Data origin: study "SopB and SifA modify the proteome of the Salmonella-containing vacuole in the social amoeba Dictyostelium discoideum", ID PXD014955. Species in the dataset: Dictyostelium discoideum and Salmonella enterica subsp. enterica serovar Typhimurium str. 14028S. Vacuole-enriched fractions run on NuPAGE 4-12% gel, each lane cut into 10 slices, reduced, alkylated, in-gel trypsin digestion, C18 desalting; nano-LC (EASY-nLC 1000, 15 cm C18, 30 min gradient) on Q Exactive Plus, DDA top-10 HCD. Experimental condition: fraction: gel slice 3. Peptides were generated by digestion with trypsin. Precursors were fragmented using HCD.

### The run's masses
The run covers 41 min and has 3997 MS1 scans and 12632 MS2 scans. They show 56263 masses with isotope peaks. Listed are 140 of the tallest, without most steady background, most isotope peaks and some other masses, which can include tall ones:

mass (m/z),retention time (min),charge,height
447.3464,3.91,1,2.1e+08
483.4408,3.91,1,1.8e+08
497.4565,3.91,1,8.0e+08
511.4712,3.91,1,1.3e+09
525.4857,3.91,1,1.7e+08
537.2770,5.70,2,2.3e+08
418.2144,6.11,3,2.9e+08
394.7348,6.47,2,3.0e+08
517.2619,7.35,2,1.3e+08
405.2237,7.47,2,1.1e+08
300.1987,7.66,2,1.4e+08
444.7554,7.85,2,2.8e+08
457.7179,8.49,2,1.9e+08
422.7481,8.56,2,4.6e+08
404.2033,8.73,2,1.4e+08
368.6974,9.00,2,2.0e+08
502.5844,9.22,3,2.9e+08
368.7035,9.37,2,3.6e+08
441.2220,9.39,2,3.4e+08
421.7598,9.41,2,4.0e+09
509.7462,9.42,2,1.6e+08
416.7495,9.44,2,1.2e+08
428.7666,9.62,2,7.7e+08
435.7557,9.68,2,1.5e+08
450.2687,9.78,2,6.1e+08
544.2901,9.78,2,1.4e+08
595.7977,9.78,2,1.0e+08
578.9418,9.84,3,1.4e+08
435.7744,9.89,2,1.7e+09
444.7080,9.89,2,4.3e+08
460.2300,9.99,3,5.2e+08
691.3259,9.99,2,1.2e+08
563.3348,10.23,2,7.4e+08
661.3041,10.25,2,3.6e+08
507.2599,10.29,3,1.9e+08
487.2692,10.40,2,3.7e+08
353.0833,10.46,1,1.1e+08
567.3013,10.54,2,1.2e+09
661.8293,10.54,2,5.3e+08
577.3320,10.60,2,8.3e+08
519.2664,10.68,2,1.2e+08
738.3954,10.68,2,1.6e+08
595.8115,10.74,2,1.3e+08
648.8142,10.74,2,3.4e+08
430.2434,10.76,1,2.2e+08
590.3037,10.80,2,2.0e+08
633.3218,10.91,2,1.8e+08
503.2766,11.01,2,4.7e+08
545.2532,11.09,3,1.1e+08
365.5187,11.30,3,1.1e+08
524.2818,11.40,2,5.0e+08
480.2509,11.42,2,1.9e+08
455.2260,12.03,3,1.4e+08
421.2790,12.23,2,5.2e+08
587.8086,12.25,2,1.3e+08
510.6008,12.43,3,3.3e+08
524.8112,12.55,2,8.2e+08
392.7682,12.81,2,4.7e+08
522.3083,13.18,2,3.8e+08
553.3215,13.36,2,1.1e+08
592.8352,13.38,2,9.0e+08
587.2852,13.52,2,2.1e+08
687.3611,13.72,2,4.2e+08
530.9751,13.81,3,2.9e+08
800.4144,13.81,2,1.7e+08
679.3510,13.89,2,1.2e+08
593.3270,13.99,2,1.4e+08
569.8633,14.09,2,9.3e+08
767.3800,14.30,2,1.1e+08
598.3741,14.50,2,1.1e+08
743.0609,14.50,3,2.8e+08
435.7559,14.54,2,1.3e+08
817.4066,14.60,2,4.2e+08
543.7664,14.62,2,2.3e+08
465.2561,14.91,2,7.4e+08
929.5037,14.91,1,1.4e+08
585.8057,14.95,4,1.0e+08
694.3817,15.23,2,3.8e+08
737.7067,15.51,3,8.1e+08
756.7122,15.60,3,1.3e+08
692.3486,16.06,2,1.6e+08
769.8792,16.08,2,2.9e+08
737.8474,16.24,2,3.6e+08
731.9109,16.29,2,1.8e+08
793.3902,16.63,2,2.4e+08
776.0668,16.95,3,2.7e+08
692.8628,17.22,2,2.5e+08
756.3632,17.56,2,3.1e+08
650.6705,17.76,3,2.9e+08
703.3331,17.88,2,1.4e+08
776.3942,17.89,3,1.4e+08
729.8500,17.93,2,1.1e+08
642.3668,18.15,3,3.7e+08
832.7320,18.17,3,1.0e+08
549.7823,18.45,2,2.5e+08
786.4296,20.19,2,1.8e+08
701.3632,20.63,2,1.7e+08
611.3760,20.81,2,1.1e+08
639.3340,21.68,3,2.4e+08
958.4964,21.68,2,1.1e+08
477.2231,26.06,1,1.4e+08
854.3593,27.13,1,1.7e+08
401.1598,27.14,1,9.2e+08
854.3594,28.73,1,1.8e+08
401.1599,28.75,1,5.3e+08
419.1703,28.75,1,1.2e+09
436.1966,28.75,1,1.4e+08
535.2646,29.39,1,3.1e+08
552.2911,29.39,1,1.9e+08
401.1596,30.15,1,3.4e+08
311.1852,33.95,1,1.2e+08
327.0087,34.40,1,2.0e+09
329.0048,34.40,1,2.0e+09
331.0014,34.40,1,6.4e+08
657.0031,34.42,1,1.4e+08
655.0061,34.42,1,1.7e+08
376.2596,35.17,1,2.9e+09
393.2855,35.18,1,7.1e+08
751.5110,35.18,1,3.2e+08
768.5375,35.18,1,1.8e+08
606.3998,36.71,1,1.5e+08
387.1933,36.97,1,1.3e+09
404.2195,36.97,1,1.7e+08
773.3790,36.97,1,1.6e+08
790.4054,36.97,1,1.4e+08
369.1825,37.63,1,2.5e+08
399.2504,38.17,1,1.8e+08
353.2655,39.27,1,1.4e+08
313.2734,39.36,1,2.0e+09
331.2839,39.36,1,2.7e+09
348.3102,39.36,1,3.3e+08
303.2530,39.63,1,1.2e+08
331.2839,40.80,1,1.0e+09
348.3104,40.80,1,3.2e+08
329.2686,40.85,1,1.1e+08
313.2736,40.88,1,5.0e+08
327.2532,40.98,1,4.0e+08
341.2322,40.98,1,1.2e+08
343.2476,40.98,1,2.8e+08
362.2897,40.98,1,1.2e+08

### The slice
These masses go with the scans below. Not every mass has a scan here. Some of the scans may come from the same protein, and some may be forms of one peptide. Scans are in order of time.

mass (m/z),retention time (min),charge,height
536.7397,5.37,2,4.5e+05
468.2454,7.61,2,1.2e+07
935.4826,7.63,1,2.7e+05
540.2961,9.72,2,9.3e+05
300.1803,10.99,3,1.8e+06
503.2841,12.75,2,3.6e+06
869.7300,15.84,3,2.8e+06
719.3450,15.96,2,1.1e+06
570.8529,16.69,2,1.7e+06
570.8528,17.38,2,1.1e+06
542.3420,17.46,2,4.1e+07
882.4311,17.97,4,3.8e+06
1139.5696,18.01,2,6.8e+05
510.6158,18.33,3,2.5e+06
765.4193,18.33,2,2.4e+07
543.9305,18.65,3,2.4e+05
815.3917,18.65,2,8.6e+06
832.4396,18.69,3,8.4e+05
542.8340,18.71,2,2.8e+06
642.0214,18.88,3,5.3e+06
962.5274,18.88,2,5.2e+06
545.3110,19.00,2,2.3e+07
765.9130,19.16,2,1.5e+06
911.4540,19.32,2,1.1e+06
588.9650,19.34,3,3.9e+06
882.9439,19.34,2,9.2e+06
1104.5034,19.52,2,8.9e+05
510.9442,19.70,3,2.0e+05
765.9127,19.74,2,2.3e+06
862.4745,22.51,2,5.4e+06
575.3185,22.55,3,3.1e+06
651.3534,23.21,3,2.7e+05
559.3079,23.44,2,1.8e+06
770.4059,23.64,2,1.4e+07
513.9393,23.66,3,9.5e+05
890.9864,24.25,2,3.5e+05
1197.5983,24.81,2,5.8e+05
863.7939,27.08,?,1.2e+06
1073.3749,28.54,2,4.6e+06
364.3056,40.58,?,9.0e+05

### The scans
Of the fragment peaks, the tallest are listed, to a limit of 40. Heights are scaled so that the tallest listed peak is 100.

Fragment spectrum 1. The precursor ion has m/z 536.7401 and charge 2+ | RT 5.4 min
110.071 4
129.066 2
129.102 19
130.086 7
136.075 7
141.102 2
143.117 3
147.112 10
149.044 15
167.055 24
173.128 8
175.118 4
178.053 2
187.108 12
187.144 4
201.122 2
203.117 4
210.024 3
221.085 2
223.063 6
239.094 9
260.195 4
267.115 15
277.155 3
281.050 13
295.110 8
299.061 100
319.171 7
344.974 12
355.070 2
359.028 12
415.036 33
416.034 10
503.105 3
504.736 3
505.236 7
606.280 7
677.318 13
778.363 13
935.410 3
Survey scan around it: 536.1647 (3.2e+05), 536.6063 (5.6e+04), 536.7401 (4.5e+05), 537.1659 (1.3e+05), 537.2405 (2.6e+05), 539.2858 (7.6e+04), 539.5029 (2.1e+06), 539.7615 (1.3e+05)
Identified fragments: a(2) 267.115, y(7) 778.363, y(6) 677.318, b(2) 295.110, y(5) 606.280, y(4) 505.236, y(1) 175.118, precursor-CH4SO^2 504.736
Best candidate: M(+15.99)FTATGE(+57.02)SR - about even, 40%
Source protein: Glutamate dehydrogenase 2 (glud2, Q54VI3), if the peptide is right

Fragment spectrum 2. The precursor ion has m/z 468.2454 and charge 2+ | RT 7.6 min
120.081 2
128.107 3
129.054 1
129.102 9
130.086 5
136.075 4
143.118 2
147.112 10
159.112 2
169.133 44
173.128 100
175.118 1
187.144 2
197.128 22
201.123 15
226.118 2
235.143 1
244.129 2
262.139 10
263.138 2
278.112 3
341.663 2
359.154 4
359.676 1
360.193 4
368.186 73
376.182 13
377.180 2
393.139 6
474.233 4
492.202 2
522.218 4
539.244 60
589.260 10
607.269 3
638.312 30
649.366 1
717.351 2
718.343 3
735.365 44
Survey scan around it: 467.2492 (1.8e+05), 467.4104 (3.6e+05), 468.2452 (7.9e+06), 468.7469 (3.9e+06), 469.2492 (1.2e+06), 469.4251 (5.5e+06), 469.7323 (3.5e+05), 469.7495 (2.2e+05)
Identified fragments: a(2) 173.128, y(6)^2 368.186, y(4) 539.244, y(6) 735.365, int PV-CO 169.133, y(5) 638.312, int PV 197.128, b(2) 201.123, y(3) 376.182, y(2) 262.139, y(1) 147.112, int PVYND 589.260, y(1)-H2O 129.102, int YND 393.139, y(1)-NH3 130.086, y(4)-NH3 522.218, y(3)-NH3 359.154, int PVY 360.193, int PVYN 474.233, imm. Y 136.075, int YN 278.112, y(6)-NH3 718.343, int VY 263.138, y(6)-H2O 717.351, y(2)-H2O 244.129, int VYN 377.180, int VY-CO 235.143, y(6)-NH3^2 359.676
Best candidate: SLPVYNDK - almost certain, 99%
Source protein: Uncharacterized protein (DDB_G0283127, Q54RI2)

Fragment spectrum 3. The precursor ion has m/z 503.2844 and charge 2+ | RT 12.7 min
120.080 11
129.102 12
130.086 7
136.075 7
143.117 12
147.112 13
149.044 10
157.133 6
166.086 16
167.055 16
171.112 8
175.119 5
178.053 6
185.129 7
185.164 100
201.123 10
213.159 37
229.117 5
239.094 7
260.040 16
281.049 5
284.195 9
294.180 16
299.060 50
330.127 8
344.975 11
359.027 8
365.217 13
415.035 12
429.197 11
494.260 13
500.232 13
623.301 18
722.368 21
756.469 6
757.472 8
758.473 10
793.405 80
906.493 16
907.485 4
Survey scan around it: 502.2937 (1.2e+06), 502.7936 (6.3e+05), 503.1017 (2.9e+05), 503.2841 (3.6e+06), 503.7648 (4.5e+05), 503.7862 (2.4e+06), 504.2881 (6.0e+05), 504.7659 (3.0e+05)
Identified fragments: a(2) 185.164, y(7) 793.405, b(2) 213.159, y(6) 722.368, y(5) 623.301, y(8) 906.493, y(2) 294.180, y(4) 494.260, y(1) 147.112, y(3) 365.217, y(1)-H2O 129.102, int AV-CO 143.117, int AVEE 429.197, imm. F 120.080, int VE-CO 201.123, b(3) 284.195, int AV 171.112, int EEA 330.127, y(1)-NH3 130.086, int LA 185.129, int LA-CO 157.133, int VE 229.117
Best candidate: VLAVEEAFK - almost certain, 99%
Source protein: Cytochrome c oxidase subunit 3 (cox3, O21049)

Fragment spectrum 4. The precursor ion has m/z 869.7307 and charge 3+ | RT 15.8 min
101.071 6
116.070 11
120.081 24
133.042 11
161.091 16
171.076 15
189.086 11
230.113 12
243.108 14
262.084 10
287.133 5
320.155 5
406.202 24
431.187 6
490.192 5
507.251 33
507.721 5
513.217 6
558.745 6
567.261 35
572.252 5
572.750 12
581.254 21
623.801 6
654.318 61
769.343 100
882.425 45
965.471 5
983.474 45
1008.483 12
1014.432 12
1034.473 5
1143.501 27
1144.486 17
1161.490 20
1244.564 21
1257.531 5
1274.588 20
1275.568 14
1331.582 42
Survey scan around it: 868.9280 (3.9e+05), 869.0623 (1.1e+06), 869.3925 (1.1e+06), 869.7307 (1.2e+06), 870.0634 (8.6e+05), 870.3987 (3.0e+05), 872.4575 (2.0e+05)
Identified fragments: y(7) 769.343, y(6) 654.318, y(8) 882.425, y(9) 983.474, y(12) 1331.582, y(5) 507.251, y(10) 1143.501, y(4) 406.202, imm. F 120.081, b(10)^2 581.254, b(11) 1274.588, b(10) 1161.490, b(10)-NH3 1144.486, a(2) 161.091, b(2)-H2O 171.076, int NQ 243.108, y(10)^2 13C 572.750, b(9) 1014.432, b(2) 189.086, imm. C(cam) 133.042, int TC(+57.02) 262.084, imm. Q 101.071, b(4) 431.187, int FNHN 513.217, y(9)-H2O 965.471, b(9)^2 507.721, int C(+57.02)TID 490.192, y(10)^2 572.252
Best candidate: TSNQAFNHNFISTC(+57.02)TIDFTSSGR as its M+2 isotope - almost certain, 99%
Source protein: Uncharacterized protein (DDB_G0283127, Q54RI2)

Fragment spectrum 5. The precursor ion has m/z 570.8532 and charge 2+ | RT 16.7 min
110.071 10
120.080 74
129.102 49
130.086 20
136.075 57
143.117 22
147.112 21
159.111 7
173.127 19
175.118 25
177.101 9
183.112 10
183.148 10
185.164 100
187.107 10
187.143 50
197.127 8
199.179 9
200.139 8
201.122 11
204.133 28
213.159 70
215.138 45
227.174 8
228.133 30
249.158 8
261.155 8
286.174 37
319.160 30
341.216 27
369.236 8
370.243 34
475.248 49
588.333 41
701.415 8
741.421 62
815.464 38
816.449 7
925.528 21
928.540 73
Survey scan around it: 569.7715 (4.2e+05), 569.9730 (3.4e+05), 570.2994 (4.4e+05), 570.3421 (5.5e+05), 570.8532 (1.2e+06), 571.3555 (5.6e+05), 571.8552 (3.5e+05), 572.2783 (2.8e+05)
Identified fragments: a(2) 185.164, y(8) 928.540, b(2) 213.159, y(1)-H2O 129.102, y(4) 475.248, y(5) 588.333, y(7) 815.464, y(2) 319.160, int LLN 341.216, y(1) 147.112, y(1)-NH3 130.086, y(6) 701.415
Best candidate: VLLNLLGVD(+57.02)K - more likely than not, 75%
Source protein: Glutamate dehydrogenase 2 (glud2, Q54VI3), if the peptide is right

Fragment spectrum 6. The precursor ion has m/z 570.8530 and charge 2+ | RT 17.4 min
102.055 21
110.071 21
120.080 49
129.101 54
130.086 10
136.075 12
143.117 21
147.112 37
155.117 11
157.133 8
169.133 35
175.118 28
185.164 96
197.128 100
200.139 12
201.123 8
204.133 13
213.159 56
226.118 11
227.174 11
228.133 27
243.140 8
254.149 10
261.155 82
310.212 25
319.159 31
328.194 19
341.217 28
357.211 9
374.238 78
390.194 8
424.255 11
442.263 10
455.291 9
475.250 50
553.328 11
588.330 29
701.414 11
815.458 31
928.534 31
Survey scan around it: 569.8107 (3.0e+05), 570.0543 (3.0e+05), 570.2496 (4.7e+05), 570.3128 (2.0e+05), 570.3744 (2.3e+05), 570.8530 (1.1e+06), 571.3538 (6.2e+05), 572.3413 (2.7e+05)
Identified fragments: a(2) 185.164, b(2) 213.159, y(1)-H2O 129.101, y(4) 475.250, y(1) 147.112, y(7) 815.458, y(2) 319.159, y(8) 928.534, y(5) 588.330, int LLN 341.217, y(6) 701.414, y(1)-NH3 130.086
Best candidate: VLLNLLGVD(+57.02)K - more likely than not, 75%
Source protein: Glutamate dehydrogenase 2 (glud2, Q54VI3), if the peptide is right

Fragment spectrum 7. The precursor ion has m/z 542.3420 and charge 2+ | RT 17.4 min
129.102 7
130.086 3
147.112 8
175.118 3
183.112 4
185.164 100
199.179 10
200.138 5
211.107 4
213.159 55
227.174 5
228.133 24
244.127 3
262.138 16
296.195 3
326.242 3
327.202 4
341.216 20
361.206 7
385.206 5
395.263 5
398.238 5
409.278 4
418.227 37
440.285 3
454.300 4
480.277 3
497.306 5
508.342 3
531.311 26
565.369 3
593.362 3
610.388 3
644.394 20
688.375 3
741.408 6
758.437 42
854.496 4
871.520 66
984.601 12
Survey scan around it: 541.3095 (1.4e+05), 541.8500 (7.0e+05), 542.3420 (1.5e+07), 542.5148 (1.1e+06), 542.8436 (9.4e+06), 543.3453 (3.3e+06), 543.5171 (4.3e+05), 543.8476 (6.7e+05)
Identified fragments: a(2) 185.164, y(8) 871.520, b(2) 213.159, y(7) 758.437, y(4) 418.227, y(5) 531.311, int LN 228.133, y(6) 644.394, int LLN 341.216, y(2) 262.138, y(9) 984.601, int LL-CO 199.179, y(1) 147.112, y(1)-H2O 129.102, y(3) 361.206, y(7)-NH3 741.408, int LL 227.174, int NLLG 398.238, int LN-CO 200.138, int LGVD 385.206, int LLNL 454.300, y(8)-NH3 854.496, b(4) 440.285, b(3) 326.242, y(1)-NH3 130.086, y(2)-H2O 244.127
Best candidate: VLLNLLGVDK - almost certain, 99%
Source protein: Glutamate dehydrogenase 2 (glud2, Q54VI3)

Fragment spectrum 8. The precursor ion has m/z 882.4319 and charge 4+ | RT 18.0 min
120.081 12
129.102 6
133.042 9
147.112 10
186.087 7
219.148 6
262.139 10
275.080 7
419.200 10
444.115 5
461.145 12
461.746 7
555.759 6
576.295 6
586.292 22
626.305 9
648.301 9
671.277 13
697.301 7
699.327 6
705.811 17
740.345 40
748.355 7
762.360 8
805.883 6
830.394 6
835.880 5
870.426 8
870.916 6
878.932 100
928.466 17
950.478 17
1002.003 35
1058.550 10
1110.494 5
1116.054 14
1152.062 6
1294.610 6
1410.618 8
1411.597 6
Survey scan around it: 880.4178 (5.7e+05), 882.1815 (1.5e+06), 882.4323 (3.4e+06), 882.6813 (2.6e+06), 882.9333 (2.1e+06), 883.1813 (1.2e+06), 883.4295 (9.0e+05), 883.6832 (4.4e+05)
Identified fragments: y(16)^2 878.932, b(6) 740.345, y(18)^2 1002.003, y(16)^3 586.292, b(8) 950.478, b(12)^2 705.811, y(17)^2 928.466, y(20)^2 1116.054, int PLC(+57.02)NAD 671.277, imm. F 120.081, int C(+57.02)NAD 461.145, y(1) 147.112, y(19)^2 1058.550, b(7)^2 419.200, y(2) 262.139, b(11)^2 648.301, imm. C(cam) 133.042, b(5) 626.305, b(13)^2 762.360, b(12) 1410.618, y(16)-NH3^2 870.426, b(12)-NH3^2 697.301, int C(+57.02)N 275.080, int NA 186.087, y(15)^2 830.394, b(9)^2 555.759, y(1)-H2O 129.102, y(5) 576.295, b(9) 1110.494, b(14)^2 835.880
Best candidate: NNFHLNPLC(+57.02)NADIFVPC(+57.02)GGRPESVQLTNVDK as its M+1 isotope - highly likely, 90%
Source protein: Glutamate dehydrogenase 2 (glud2, Q54VI3)

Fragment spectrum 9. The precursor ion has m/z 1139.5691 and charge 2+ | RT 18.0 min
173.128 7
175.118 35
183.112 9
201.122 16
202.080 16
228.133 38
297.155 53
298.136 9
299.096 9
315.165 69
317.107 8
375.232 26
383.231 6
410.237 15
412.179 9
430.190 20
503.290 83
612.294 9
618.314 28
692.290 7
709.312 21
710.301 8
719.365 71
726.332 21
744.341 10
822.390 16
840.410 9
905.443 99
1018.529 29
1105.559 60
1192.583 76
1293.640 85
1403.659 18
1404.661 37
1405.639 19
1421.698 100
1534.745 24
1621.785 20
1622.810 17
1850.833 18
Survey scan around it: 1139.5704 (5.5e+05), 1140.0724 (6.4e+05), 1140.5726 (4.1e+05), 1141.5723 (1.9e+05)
Identified fragments: y(12) 1421.698, y(7) 905.443, y(11) 1293.640, y(4) 503.290, y(10) 1192.583, y(6) 719.365, b(3) 315.165, y(9) 1105.559, b(3)-H2O 297.155, b(2) 228.133, y(12)-NH3 1404.661, y(1) 175.118, y(8) 1018.529, y(5) 618.314, y(3) 375.232, b(7)-H2O 726.332, int SLND 430.190, int SL 201.122, int NS 202.080, b(4)-H2O 410.237, b(7) 744.341, int NDS-H2O 299.096, int SL-H2O 183.112, b(3)-NH3 298.136, b(8)-NH3 840.410, int NDS 317.107, int SL-CO 173.128
Best candidate: INSLNDSIQTSSLWTDQSLR - almost certain, 99%
Source protein: Glutamate dehydrogenase 2 (glud2, Q54VI3)

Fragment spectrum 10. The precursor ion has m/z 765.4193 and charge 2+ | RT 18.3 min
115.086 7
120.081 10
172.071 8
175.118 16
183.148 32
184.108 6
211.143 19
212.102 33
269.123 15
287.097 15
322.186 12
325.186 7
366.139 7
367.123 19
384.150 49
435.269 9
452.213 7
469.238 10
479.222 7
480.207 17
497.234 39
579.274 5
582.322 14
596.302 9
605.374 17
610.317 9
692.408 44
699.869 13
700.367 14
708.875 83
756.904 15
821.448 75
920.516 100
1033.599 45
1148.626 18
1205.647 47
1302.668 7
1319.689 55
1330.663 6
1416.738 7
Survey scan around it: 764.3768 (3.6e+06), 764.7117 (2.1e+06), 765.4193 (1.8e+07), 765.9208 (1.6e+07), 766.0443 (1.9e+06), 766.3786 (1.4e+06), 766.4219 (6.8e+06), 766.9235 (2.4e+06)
Identified fragments: y(8) 920.516, y(13)^2 708.875, y(7) 821.448, y(12) 1319.689, int PNGD 384.150, y(11) 1205.647, y(9) 1033.599, y(6) 692.408, b(5) 497.234, int PN 212.102, a(2) 183.148, b(2) 211.143, y(10) 1148.626, y(5) 605.374, b(5)-NH3 480.207, y(1) 175.118, int PNG 269.123, int NGD 287.097, precursor-NH3^2 756.904, y(13)-NH3^2 700.367, a(6) 582.322, y(13)-H2O^2 699.869, y(2) 322.186, a(5) 469.238, imm. F 120.081, y(3) 435.269, int PNGDIV 596.302, b(6) 610.317, int NG 172.071, y(13) 1416.738, y(12)-NH3 1302.668, b(3) 325.186, b(5)-H2O 479.222, int PN-CO 184.108
Best candidate: LPNGDIVESGLIFR - almost certain, 99%
Source protein: Glutamate dehydrogenase 2 (glud2, Q54VI3)

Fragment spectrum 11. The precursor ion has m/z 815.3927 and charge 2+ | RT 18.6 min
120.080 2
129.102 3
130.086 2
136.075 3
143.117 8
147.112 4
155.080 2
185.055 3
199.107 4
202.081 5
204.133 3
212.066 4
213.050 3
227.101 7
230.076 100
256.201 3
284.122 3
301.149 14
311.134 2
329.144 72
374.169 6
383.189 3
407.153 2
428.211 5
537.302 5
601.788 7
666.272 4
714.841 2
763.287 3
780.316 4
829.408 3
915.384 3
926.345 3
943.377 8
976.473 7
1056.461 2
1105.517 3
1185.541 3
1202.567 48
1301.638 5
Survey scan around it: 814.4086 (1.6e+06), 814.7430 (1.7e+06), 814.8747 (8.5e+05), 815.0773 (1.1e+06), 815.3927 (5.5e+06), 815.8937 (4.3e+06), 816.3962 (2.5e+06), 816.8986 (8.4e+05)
Identified fragments: b(2) 230.076, b(3) 329.144, y(9) 1202.567, a(3) 301.149, y(9)^2 601.788, y(7) 976.473, int PE 227.101, int PEF 374.169, b(4) 428.211, y(4) 537.302, a(2) 202.081, y(10) 1301.638, b(2)-H2O 212.066, int PEFYE 666.272, int PE-CO 199.107, y(1) 147.112, int PEFYEN 780.316, y(6) 829.408, y(1)-H2O 129.102, y(9)-NH3 1185.541, b(2)-NH3 213.050, y(8) 1105.517, imm. Y 136.075, imm. F 120.080, int YEN 407.153, b(3)-H2O 311.134, y(1)-NH3 130.086
Best candidate: DNVVPEFYENYIK - almost certain, 99%
Source protein: Glutamate dehydrogenase 2 (glud2, Q54VI3)

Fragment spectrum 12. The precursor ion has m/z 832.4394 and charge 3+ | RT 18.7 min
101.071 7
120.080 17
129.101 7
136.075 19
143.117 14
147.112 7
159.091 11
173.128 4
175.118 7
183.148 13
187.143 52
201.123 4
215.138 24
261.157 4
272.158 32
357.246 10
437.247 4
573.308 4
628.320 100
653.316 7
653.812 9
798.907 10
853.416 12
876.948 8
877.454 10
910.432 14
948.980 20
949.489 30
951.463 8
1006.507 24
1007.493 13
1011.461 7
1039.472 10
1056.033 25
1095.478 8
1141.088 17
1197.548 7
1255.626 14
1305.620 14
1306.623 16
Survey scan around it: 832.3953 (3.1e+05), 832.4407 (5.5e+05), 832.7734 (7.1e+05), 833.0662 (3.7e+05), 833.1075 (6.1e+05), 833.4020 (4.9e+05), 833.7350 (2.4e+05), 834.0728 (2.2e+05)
Identified fragments: y(11)^2 628.320, a(2) 187.143, b(3) 272.158, y(18)^2 13C 949.489, y(20)^2 1056.033, y(19)^2 1006.507, b(2) 215.138, y(18)^2 948.980, y(22)^2 1141.088, y(11) 1255.626, y(14)^2 798.907, y(16)^2 13C 877.454, y(16)^2 876.948, y(1) 175.118
Best candidate: TIGIVDGSGVLLDPQ(+0.98)GLNRDEIGR - about even, 45% / TIGIVDGSGVLLDPQGLN(+0.98)RDEIGR - less likely, 35%
Too few site-determining ions to place the modification firmly.
Source protein: Glutamate dehydrogenase 2 (glud2, Q54VI3)

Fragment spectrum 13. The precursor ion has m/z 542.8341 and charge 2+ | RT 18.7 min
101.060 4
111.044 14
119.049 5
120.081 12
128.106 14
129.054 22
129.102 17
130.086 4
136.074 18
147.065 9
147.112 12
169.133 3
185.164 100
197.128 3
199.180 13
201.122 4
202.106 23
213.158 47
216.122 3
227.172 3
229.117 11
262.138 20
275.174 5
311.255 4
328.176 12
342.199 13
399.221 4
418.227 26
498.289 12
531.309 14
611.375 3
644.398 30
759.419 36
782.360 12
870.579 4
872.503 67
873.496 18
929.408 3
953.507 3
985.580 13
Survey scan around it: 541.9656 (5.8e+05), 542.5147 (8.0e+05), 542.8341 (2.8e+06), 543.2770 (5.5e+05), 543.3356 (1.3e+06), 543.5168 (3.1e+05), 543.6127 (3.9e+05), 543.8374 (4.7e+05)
Compared with scan 7, this peptide measures about 0.98 Da heavier. The peaks in common include scan 7's b(2), y(1), y(2), y(4), y(5) and y(6). Moved by the same mass: that scan's y(7) to 759.419, y(8) to 872.503, y(9) to 985.580.
Identified fragments: a(2) 185.164, y(8) 872.503, b(2) 213.158, y(7) 759.419, y(6) 644.398, y(4) 418.227, y(2) 262.138, y(1)-H2O 129.102, y(5) 531.309, y(9) 985.580, int LLN(+0.98) 342.199, int LL-CO 199.180, y(1) 147.112, int LN(+0.98) 229.117, int N(+0.98)LLG 399.221, int LN(+0.98)-CO 201.122, y(1)-NH3 130.086, int LL 227.172
Best candidate: VLLN(+0.98)LLGVDK - almost certain, 99%
Source protein: Glutamate dehydrogenase 2 (glud2, Q54VI3)

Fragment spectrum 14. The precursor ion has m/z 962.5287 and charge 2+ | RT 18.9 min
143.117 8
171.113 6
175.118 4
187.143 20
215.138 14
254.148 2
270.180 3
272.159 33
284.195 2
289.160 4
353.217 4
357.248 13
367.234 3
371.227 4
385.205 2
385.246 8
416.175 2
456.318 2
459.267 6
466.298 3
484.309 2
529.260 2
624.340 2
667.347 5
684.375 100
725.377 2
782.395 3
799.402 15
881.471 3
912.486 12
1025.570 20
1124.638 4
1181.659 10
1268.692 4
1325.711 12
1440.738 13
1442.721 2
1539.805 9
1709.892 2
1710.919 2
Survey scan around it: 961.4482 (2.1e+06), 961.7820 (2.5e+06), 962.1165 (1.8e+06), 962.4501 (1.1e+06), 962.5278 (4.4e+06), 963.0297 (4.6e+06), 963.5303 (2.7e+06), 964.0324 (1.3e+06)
Identified fragments: y(6) 684.375, b(3) 272.159, a(2) 187.143, y(9) 1025.570, y(7) 799.402, b(2) 215.138, a(4) 357.248, y(14) 1440.738, y(13) 1325.711, y(8) 912.486, y(11) 1181.659, y(15) 1539.805, b(4) 385.246, int IG-CO 143.117, int IG 171.113, y(4) 459.267, y(6)-NH3 667.347, y(2) 289.160, y(1) 175.118, y(10) 1124.638, y(12) 1268.692, b(9)-H2O 782.395, int GIV 270.180, b(5)-H2O 466.298, b(10)-H2O 881.471, b(4)-H2O 367.234, a(5) 456.318, b(5) 484.309, int GIVD 385.205, int IGI 284.195, b(3)-H2O 254.148, b(8)-H2O 725.377
Best candidate: TIGIVDGSGVLLDPQGLNR - almost certain, 99%
Source protein: Glutamate dehydrogenase 2 (glud2, Q54VI3)

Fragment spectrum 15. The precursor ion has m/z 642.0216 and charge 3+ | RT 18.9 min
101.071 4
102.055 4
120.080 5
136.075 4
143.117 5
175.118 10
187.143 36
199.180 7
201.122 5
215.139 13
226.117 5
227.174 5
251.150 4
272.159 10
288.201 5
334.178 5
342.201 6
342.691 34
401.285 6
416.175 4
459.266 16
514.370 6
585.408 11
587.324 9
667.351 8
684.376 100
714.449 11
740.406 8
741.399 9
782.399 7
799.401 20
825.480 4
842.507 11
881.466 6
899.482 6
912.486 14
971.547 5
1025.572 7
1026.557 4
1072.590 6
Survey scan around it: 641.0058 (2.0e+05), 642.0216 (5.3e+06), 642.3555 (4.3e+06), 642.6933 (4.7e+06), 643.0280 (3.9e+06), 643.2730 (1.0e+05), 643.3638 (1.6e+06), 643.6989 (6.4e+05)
Same neutral mass as scan 14, at another charge and at about the same time. Shared peaks include scan 14's b(2), b(3), y(1), y(4), y(6), y(7), y(8) and y(9).
Identified fragments: y(6) 684.376, a(2) 187.143, y(6)^2 342.691, y(7) 799.401, y(4) 459.266, y(8) 912.486, b(2) 215.139, b(3) 272.159, y(1) 175.118, y(5) 587.324, y(6)-NH3 667.351, b(9)-H2O 782.399, int LL-CO 199.180, y(9) 1025.572, b(10) 899.482, b(10)-H2O 881.466, int LLD 342.201, int LL 227.174, int PQ 226.117, y(6)-NH3^2 334.178, imm. Q 101.071
Best candidate: TIGIVDGSGVLLDPQGLNR - almost certain, 99%
Source protein: Glutamate dehydrogenase 2 (glud2, Q54VI3)
Likely also present: IHNIYVLTEQEALLLR/3 at m/z 642.37, with b(2) 251.150, y(2) 288.201, y(3) 401.285, y(4) 514.370, y(5) 585.408, y(6) 714.449, b(6) 740.406, y(7) 842.507, y(8) 971.547, y(9) 1072.590

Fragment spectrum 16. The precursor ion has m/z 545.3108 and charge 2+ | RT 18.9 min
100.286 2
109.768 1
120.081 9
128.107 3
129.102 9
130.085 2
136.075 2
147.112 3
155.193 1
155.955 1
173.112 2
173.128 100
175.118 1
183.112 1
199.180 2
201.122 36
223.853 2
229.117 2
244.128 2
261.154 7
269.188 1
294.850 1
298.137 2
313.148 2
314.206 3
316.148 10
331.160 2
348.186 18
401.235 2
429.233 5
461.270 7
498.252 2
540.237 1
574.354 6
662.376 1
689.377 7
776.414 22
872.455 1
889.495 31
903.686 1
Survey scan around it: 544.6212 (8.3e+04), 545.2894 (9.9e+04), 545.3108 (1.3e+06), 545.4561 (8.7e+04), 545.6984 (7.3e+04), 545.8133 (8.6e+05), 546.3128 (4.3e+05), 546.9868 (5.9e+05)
Identified fragments: a(2) 173.128, b(2) 201.122, y(8) 889.495, y(7) 776.414, y(3) 348.186, int LSD 316.148, y(1)-H2O 129.102, y(6) 689.377, y(4) 461.270, y(2) 261.154, y(5) 574.354, int ILSD 429.233, y(1) 147.112, b(3) 314.206, int LSD-H2O 298.137, y(1)-NH3 130.085, b(4) 401.235, int DL 229.117, y(2)-NH3 244.128, y(3)-NH3 331.160, b(5)-H2O 498.252, b(2)-H2O 183.112
Best candidate: SILSDLLSNK - almost certain, 99%
Source protein: Glutamate dehydrogenase 2 (glud2, Q54VI3)

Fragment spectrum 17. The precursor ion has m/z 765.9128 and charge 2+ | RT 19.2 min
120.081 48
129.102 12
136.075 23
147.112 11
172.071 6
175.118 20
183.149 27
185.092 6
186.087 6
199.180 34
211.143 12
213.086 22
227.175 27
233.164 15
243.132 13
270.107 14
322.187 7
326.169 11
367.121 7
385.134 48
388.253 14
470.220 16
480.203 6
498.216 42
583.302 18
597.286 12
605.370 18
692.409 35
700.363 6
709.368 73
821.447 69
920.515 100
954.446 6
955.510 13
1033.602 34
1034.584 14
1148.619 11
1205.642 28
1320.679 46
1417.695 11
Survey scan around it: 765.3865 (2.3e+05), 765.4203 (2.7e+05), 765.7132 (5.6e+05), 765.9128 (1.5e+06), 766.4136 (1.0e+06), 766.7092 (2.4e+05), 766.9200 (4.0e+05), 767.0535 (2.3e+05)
Compared with scan 10, this peptide measures about 0.99 Da heavier. Shared peaks include scan 10's y(2), y(5), y(6), y(7), y(8), y(9), y(10) and y(11). Shifted by that mass, divided by the ion's charge: scan 10's b(3) to 326.169, b(5) to 498.216, y(12) to 1320.679, y(13)^2 to 709.368.
Identified fragments: y(8) 920.515, y(13)^2 709.368, y(7) 821.447, imm. F 120.081, int PN(+0.98)GD 385.134, y(12) 1320.679, b(5) 498.216, y(6) 692.409, int LI-CO 199.180, y(9) 1033.602, y(11) 1205.642, int LI 227.175, a(2) 183.149, int PN(+0.98) 213.086, y(1) 175.118, y(5) 605.370, a(5) 470.220, int PN(+0.98)G 270.107, b(2) 211.143, int PN(+0.98)GDIV 597.286, y(10) 1148.619, b(3) 326.169, y(2) 322.187, y(13)-H2O^2 700.363, int PN(+0.98)-CO 185.092, b(5)-H2O 480.203
Best candidate: LPN(+0.98)GDIVESGLIFR - almost certain, 99%
Source protein: Glutamate dehydrogenase 2 (glud2, Q54VI3)

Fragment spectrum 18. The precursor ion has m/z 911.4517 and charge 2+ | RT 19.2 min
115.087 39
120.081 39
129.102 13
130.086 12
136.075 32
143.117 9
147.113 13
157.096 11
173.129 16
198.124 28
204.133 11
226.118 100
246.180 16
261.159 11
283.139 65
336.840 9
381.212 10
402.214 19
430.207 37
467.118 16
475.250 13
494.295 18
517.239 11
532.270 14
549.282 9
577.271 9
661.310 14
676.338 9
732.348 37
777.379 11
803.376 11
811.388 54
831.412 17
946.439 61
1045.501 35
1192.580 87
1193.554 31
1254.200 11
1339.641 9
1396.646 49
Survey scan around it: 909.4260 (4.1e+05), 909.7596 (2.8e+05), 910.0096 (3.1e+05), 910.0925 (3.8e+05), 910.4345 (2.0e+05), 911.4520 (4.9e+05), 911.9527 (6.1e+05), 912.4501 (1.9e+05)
Identified fragments: int PQ 226.118, y(10) 1192.580, int PQG 283.139, y(8) 946.439, y(14)^2 811.388, y(12) 1396.646, imm. F 120.081, int PQGF 430.207, y(6) 732.348, y(9) 1045.501, int PQ-CO 198.124, y(7) 831.412, y(2) 246.180, a(2) 173.129, y(4) 532.270, y(5) 661.310, y(1) 147.113, y(1)-H2O 129.102, y(1)-NH3 130.086, b(7) 777.379, int PQGFFV 676.338, y(11) 1339.641, int PQGFF 577.271
Best candidate: LSPQGFFVDVAEND(+57.02)VK - about even, 45% / LSPQGFFVDVAE(+57.02)NDVK - less likely, 25%
Too few site-determining ions to place the modification firmly.
Source protein: Glutamate dehydrogenase 2 (glud2, Q54VI3), if the peptide is right

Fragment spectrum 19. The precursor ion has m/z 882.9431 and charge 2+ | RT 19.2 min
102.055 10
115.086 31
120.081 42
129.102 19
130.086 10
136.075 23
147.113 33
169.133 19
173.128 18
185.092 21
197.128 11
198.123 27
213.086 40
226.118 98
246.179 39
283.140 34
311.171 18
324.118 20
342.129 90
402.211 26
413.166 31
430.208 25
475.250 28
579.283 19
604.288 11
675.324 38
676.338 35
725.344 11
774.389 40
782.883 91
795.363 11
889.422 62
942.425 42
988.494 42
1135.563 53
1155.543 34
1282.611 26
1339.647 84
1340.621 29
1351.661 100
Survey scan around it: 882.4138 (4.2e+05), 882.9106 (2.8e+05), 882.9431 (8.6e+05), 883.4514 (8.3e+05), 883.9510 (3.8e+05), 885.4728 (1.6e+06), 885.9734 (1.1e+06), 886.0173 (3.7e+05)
Identified fragments: int PQ 226.118, y(14)^2 782.883, y(12) 1339.647, y(8) 889.422, y(10) 1135.563, y(9) 988.494, imm. F 120.081, y(7) 774.389, y(2) 246.179, y(6) 675.324, int PQGFFV 676.338, int PQG 283.140, y(1) 147.113, y(4) 475.250, int PQ-CO 198.123, y(11) 1282.611, int PQGF 430.208, int SP 185.092, y(1)-H2O 129.102, a(2) 173.128, y(5) 604.288, y(13)-H2O^2 725.344, y(1)-NH3 130.086, imm. E 102.055
Best candidate: LSPQGFFVDVAENDVK - almost certain, 99%
Source protein: Glutamate dehydrogenase 2 (glud2, Q54VI3)

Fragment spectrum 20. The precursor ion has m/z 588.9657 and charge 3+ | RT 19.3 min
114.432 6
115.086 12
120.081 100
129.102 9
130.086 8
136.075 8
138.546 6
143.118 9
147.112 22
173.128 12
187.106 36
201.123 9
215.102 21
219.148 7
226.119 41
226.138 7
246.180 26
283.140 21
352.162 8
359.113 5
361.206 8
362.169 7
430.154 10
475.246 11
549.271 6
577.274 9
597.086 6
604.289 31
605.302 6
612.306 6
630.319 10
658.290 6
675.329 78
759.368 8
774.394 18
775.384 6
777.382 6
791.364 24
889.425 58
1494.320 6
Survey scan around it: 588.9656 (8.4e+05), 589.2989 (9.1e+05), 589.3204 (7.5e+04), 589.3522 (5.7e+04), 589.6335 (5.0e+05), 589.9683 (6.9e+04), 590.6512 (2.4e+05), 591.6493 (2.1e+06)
Same neutral mass as scan 19, at another charge and at about the same time. Recurring here: scan 19's y(1), y(2), y(4), y(5), y(6), y(7) and y(8).
Identified fragments: imm. F 120.081, y(6) 675.329, y(8) 889.425, int PQ 226.119, int VD-CO 187.106, y(5) 604.289, y(2) 246.180, y(1) 147.112, int VD 215.102, int PQG 283.140, y(7) 774.394, a(2) 173.128, y(4) 475.246, b(6) 630.319, int AEND 430.154, int PQGFF 577.274, y(1)-H2O 129.102, b(2) 201.123, y(3) 361.206, y(1)-NH3 130.086, int GFF 352.162, int FVD 362.169, b(6)-H2O 612.306, b(7) 777.382
Best candidate: LSPQGFFVDVAENDVK - almost certain, 99%
Source protein: Glutamate dehydrogenase 2 (glud2, Q54VI3)

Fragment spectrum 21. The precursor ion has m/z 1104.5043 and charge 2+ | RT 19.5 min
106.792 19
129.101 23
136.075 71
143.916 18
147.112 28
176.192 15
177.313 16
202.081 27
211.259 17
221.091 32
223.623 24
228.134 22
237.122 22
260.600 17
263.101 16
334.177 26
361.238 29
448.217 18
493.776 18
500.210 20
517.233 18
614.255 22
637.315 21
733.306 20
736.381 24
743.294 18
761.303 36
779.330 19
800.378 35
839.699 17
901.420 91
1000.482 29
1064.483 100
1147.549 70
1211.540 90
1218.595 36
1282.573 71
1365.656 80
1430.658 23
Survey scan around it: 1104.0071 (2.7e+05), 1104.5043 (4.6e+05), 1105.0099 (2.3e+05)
Identified fragments: y(8) 1064.483, y(7) 901.420, y(9) 1211.540, y(11)-CH4SO 1365.656, imm. Y 136.075, y(10) 1282.573, y(9)-CH4SO 1147.549, b(7)-NH3 761.303, y(10)-CH4SO 1218.595, y(6) 800.378, b(2) 221.091, y(3) 361.238, y(1) 147.112, b(3) 334.177, y(6)-CH4SO 736.381, y(1)-H2O 129.101, y(5) 637.315, b(4) 448.217, b(5)-H2O 517.233
Best candidate: YGLNSNEFAFYTYM(+15.99)ETLK as its M+1 isotope - almost certain, 99%
Source protein: Glutamate dehydrogenase 2 (glud2, Q54VI3)

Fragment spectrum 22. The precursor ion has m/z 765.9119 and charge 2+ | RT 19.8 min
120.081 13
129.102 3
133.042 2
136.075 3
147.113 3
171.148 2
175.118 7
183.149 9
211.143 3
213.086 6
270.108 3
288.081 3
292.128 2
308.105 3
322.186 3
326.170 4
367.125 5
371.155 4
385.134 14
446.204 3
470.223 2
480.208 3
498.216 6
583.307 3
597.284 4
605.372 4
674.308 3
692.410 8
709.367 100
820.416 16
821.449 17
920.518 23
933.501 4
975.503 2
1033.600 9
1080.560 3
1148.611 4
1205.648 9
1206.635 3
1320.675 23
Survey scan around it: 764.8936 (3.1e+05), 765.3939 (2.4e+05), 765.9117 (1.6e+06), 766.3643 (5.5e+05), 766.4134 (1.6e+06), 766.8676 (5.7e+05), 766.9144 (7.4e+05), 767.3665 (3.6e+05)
Same precursor as scan 17. The peaks in common include scan 17's y(5), y(6), y(7), y(8), y(9), y(11), y(12) and y(13)^2.
Identified fragments: y(13)^2 709.367, y(8) 920.518, y(12) 1320.675, y(7) 821.449, int PN(+0.98)GD 385.134, imm. F 120.081, y(11) 1205.648, a(2) 183.149, y(9) 1033.600, y(6) 692.410, y(1) 175.118, int PN(+0.98) 213.086, b(5) 498.216, b(3) 326.170, y(5) 605.372, int PN(+0.98)GDIV 597.284, b(2) 211.143, int N(+0.98)GD 288.081, b(5)-H2O 480.208, y(2) 322.186, int PN(+0.98)G 270.108, a(5) 470.223
Best candidate: LPN(+0.98)GDIVESGLIFR - almost certain, 99%
Source protein: Glutamate dehydrogenase 2 (glud2, Q54VI3)

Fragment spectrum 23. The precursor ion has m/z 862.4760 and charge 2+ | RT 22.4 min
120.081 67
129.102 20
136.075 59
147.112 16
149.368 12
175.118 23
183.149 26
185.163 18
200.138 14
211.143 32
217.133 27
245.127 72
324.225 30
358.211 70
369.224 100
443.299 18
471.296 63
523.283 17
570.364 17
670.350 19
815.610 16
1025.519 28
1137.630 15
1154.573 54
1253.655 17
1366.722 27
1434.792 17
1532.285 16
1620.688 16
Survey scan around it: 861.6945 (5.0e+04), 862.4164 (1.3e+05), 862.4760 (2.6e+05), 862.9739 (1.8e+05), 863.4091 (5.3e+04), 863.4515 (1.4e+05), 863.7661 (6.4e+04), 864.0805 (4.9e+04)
Identified fragments: b(2) 245.127, b(3) 358.211, imm. F 120.081, b(4) 471.296, y(10) 1154.573, int PI 211.143, int PII 324.225, y(9) 1025.519, y(12) 1366.722, a(2) 217.133, int PI-CO 183.149, y(1)-H2O 129.102, y(5) 670.350, a(4) 443.299, y(11) 1253.655, b(5) 570.364, y(4) 523.283, y(1) 147.112
Best candidate: FPIIVEGANLFFTQK - almost certain, 99%
Source protein: Glutamate dehydrogenase 2 (glud2, Q54VI3)

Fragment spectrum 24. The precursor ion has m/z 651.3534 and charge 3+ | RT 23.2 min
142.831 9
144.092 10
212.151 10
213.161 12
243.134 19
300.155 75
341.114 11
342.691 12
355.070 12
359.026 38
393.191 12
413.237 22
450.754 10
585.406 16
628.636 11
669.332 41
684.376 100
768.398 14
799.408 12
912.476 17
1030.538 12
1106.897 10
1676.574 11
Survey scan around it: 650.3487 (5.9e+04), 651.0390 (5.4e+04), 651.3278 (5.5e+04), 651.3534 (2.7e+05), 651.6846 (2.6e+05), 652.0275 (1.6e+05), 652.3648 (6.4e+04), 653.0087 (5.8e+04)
Identified fragments: y(6) 684.376, b(3) 300.155, b(4) 413.237, b(2) 243.134, y(8) 912.476, y(6)^2 342.691, y(7) 799.408
Best candidate: (+27.99)-TIGIVDGSGVLLDPQGLNR - about even, 40%
Source protein: Glutamate dehydrogenase 2 (glud2, Q54VI3), if the peptide is right

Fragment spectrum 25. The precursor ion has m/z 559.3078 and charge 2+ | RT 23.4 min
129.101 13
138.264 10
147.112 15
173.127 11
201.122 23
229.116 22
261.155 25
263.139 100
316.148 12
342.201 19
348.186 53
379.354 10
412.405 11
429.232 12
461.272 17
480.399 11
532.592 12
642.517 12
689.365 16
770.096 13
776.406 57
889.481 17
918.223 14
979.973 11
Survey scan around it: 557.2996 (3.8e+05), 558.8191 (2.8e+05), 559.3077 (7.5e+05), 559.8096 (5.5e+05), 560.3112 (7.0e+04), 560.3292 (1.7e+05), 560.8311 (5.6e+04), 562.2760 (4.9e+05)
Relative to scan 16, this peptide measures about 27.99 Da heavier. Recurring here: scan 16's y(1), y(2), y(3), y(4), y(7) and y(8). Moved by the same mass: scan 16's b(2) to 229.116, b(3) to 342.201, b(4) to 429.232.
Identified fragments: y(7) 776.406, y(3) 348.186, y(2) 261.155, a(2) 201.122, b(2) 229.116, b(3) 342.201, y(4) 461.272, y(8) 889.481, y(1) 147.112, y(1)-H2O 129.101, int LSD 316.148, b(4) 429.232
Best candidate: (+27.99)-SILSDLLSNK - more likely than not, 75% / S(+27.99)ILSDLLSNK - less likely, 10%
Too few site-determining ions to place the modification firmly.
Source protein: Glutamate dehydrogenase 2 (glud2, Q54VI3)

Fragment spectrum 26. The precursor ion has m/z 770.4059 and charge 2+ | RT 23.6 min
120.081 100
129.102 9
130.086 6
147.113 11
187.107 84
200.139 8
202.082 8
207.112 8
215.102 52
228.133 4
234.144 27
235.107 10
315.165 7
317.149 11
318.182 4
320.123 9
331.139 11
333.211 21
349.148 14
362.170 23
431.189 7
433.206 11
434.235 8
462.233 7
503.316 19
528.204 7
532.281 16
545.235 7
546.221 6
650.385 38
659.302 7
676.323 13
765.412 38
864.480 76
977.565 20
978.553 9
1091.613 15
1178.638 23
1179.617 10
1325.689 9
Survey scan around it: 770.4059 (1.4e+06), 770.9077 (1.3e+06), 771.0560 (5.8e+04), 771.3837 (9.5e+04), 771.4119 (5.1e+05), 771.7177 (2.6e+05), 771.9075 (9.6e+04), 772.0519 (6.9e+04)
Identified fragments: imm. F 120.081, a(2) 187.107, y(8) 864.480, b(2) 215.102, y(7) 765.412, y(6) 650.385, y(2) 234.144, y(11) 1178.638, b(3) 362.170, y(3) 333.211, y(9) 977.565, y(5) 503.316, y(10) 1091.613, int FSN 349.148, b(6) 676.323, int FSN-H2O 331.139, int DFGL 433.206, y(1) 147.113, int FS 235.107, y(1)-H2O 129.102, int DFG 320.123, int SN 202.082, int NI-CO 200.139, int FS-CO 207.112, b(5)-H2O 545.235, int FSNI 462.233, b(4)-H2O 431.189, int SNI 315.165, b(6)-NH3 659.302, y(1)-NH3 130.086, b(5)-NH3 546.221, int NI 228.133, int FGL 318.182
Best candidate: DVFSNIVDFGLVSK - almost certain, 99%
Source protein: Uncharacterized protein (DDB_G0283127, Q54RI2)

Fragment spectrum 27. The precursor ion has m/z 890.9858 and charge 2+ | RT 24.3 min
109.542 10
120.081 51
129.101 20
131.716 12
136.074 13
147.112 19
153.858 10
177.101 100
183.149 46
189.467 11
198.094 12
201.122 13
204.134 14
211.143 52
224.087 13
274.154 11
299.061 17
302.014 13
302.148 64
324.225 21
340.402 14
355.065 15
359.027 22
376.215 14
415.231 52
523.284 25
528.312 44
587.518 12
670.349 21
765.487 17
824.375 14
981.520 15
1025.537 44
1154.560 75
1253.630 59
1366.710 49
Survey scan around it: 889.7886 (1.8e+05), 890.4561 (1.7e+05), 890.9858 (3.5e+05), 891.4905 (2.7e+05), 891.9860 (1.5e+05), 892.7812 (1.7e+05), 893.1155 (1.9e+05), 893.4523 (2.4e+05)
Relative to scan 23, the neutral mass is about 57.02 Da heavier. Shared peaks include that scan's y(1), y(4), y(5), y(9), y(10), y(11) and y(12). Moved by the same mass: that scan's b(2) to 302.148, b(3) to 415.231, b(4) to 528.312.
Identified fragments: a(1) 177.101, y(10) 1154.560, b(2) 302.148, y(11) 1253.630, b(3) 415.231, int PI 211.143, imm. F 120.081, y(12) 1366.710, int PI-CO 183.149, y(9) 1025.537, b(4) 528.312, y(4) 523.284, int PII 324.225, y(5) 670.349, y(1)-H2O 129.101, y(1) 147.112, y(3) 376.215, a(2) 274.154
Best candidate: (+57.02)-FPIIVEGANLFFTQK - more likely than not, 70%
Source protein: Glutamate dehydrogenase 2 (glud2, Q54VI3), if the peptide is right

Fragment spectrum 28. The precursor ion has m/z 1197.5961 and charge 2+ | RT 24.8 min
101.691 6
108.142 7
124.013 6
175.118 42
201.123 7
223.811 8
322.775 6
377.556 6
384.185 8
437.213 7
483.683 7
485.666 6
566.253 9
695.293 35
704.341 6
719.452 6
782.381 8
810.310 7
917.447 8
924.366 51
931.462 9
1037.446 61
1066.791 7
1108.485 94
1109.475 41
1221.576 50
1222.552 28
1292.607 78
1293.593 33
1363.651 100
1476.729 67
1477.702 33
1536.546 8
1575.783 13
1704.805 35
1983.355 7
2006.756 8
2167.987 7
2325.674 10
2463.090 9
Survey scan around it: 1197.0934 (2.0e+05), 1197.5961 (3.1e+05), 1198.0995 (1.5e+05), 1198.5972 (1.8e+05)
Identified fragments: y(12) 1363.651, y(9) 1108.485, y(11) 1292.607, y(13) 1476.729, y(8) 1037.446, y(7) 924.366, y(10) 1221.576, y(1) 175.118, y(5) 695.293, y(14) 1575.783, y(4) 566.253, b(10) 917.447, b(5)-H2O 384.185, y(3) 437.213, int VT 201.123
Best candidate: GGVTSSSLEVLAALALNDEEFDR as its M+1 isotope - almost certain, 99%
Source protein: Glutamate dehydrogenase 2 (glud2, Q54VI3)

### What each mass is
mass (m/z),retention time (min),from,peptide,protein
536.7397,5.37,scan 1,M(+15.99)FTATGE(+57.02)SR (only a guess),"glud2, if the peptide is right"
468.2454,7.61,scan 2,SLPVYNDK,Uncharacterized protein (Q54RI2)
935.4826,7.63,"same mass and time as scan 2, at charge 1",SLPVYNDK,Uncharacterized protein (Q54RI2)
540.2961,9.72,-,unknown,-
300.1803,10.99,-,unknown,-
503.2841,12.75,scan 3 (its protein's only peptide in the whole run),VLAVEEAFK,cox3 (rests on one peptide)
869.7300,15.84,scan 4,TSNQAFNHNFISTC(+57.02)TIDFTSSGR as its M+2 isotope,Uncharacterized protein (Q54RI2)
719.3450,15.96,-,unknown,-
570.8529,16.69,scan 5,VLLNLLGVD(+57.02)K (uncertain),"glud2, if the peptide is right"
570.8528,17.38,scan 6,VLLNLLGVD(+57.02)K (uncertain),"glud2, if the peptide is right"
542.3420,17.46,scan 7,VLLNLLGVDK,glud2
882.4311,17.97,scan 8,NNFHLNPLC(+57.02)NADIFVPC(+57.02)GGRPESVQLTNVDK as its M+1 isotope,glud2
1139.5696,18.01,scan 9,INSLNDSIQTSSLWTDQSLR,glud2
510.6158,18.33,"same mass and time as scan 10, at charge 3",LPNGDIVESGLIFR,glud2
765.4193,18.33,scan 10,LPNGDIVESGLIFR,glud2
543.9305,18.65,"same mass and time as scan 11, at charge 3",DNVVPEFYENYIK,glud2
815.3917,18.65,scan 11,DNVVPEFYENYIK,glud2
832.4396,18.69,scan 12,TIGIVDGSGVLLDPQ(+0.98)GLNRDEIGR (site uncertain),glud2
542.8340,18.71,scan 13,VLLN(+0.98)LLGVDK,glud2
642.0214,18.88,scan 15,TIGIVDGSGVLLDPQGLNR,glud2
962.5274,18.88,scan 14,TIGIVDGSGVLLDPQGLNR,glud2
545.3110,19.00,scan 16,SILSDLLSNK,glud2
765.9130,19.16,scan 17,LPN(+0.98)GDIVESGLIFR,glud2
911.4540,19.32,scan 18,LSPQGFFVDVAEND(+57.02)VK (only a guess),"glud2, if the peptide is right"
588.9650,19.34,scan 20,LSPQGFFVDVAENDVK,glud2
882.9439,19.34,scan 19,LSPQGFFVDVAENDVK,glud2
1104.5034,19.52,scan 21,YGLNSNEFAFYTYM(+15.99)ETLK as its M+1 isotope,glud2
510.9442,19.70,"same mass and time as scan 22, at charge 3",LPN(+0.98)GDIVESGLIFR,glud2
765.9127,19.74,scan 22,LPN(+0.98)GDIVESGLIFR,glud2
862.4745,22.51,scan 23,FPIIVEGANLFFTQK,glud2
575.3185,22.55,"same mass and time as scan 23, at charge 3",FPIIVEGANLFFTQK,glud2
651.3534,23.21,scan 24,(+27.99)-TIGIVDGSGVLLDPQGLNR (only a guess),"glud2, if the peptide is right"
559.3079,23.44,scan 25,(+27.99)-SILSDLLSNK (site uncertain),glud2
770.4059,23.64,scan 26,DVFSNIVDFGLVSK,Uncharacterized protein (Q54RI2)
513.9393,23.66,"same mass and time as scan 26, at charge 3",DVFSNIVDFGLVSK,Uncharacterized protein (Q54RI2)
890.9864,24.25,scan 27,(+57.02)-FPIIVEGANLFFTQK (uncertain),"glud2, if the peptide is right"
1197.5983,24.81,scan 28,GGVTSSSLEVLAALALNDEEFDR as its M+1 isotope,glud2
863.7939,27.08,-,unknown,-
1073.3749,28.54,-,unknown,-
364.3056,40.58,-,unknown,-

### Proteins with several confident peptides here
- Scans 2, 4 and 26: 3 peptides of Uncharacterized protein (DDB_G0283127, Q54RI2). These scans cover residues 20-33, 64-86 and 218-225 of its 428 residues.
- Scans 7, 8, 9, 10, 11, 12, 13, 14, 15, 16, 17, 19, 20, 21, 22, 23, 25 and 28: 12 peptides of Glutamate dehydrogenase 2 (glud2, Q54VI3). These scans cover residues 735-758, 774-834, 844-858, 879-901, 907-919, 948-977, 988-997 and 1023-1040 of its 1042 residues. Scans 1, 5, 6, 18, 24 and 27 may belong here too.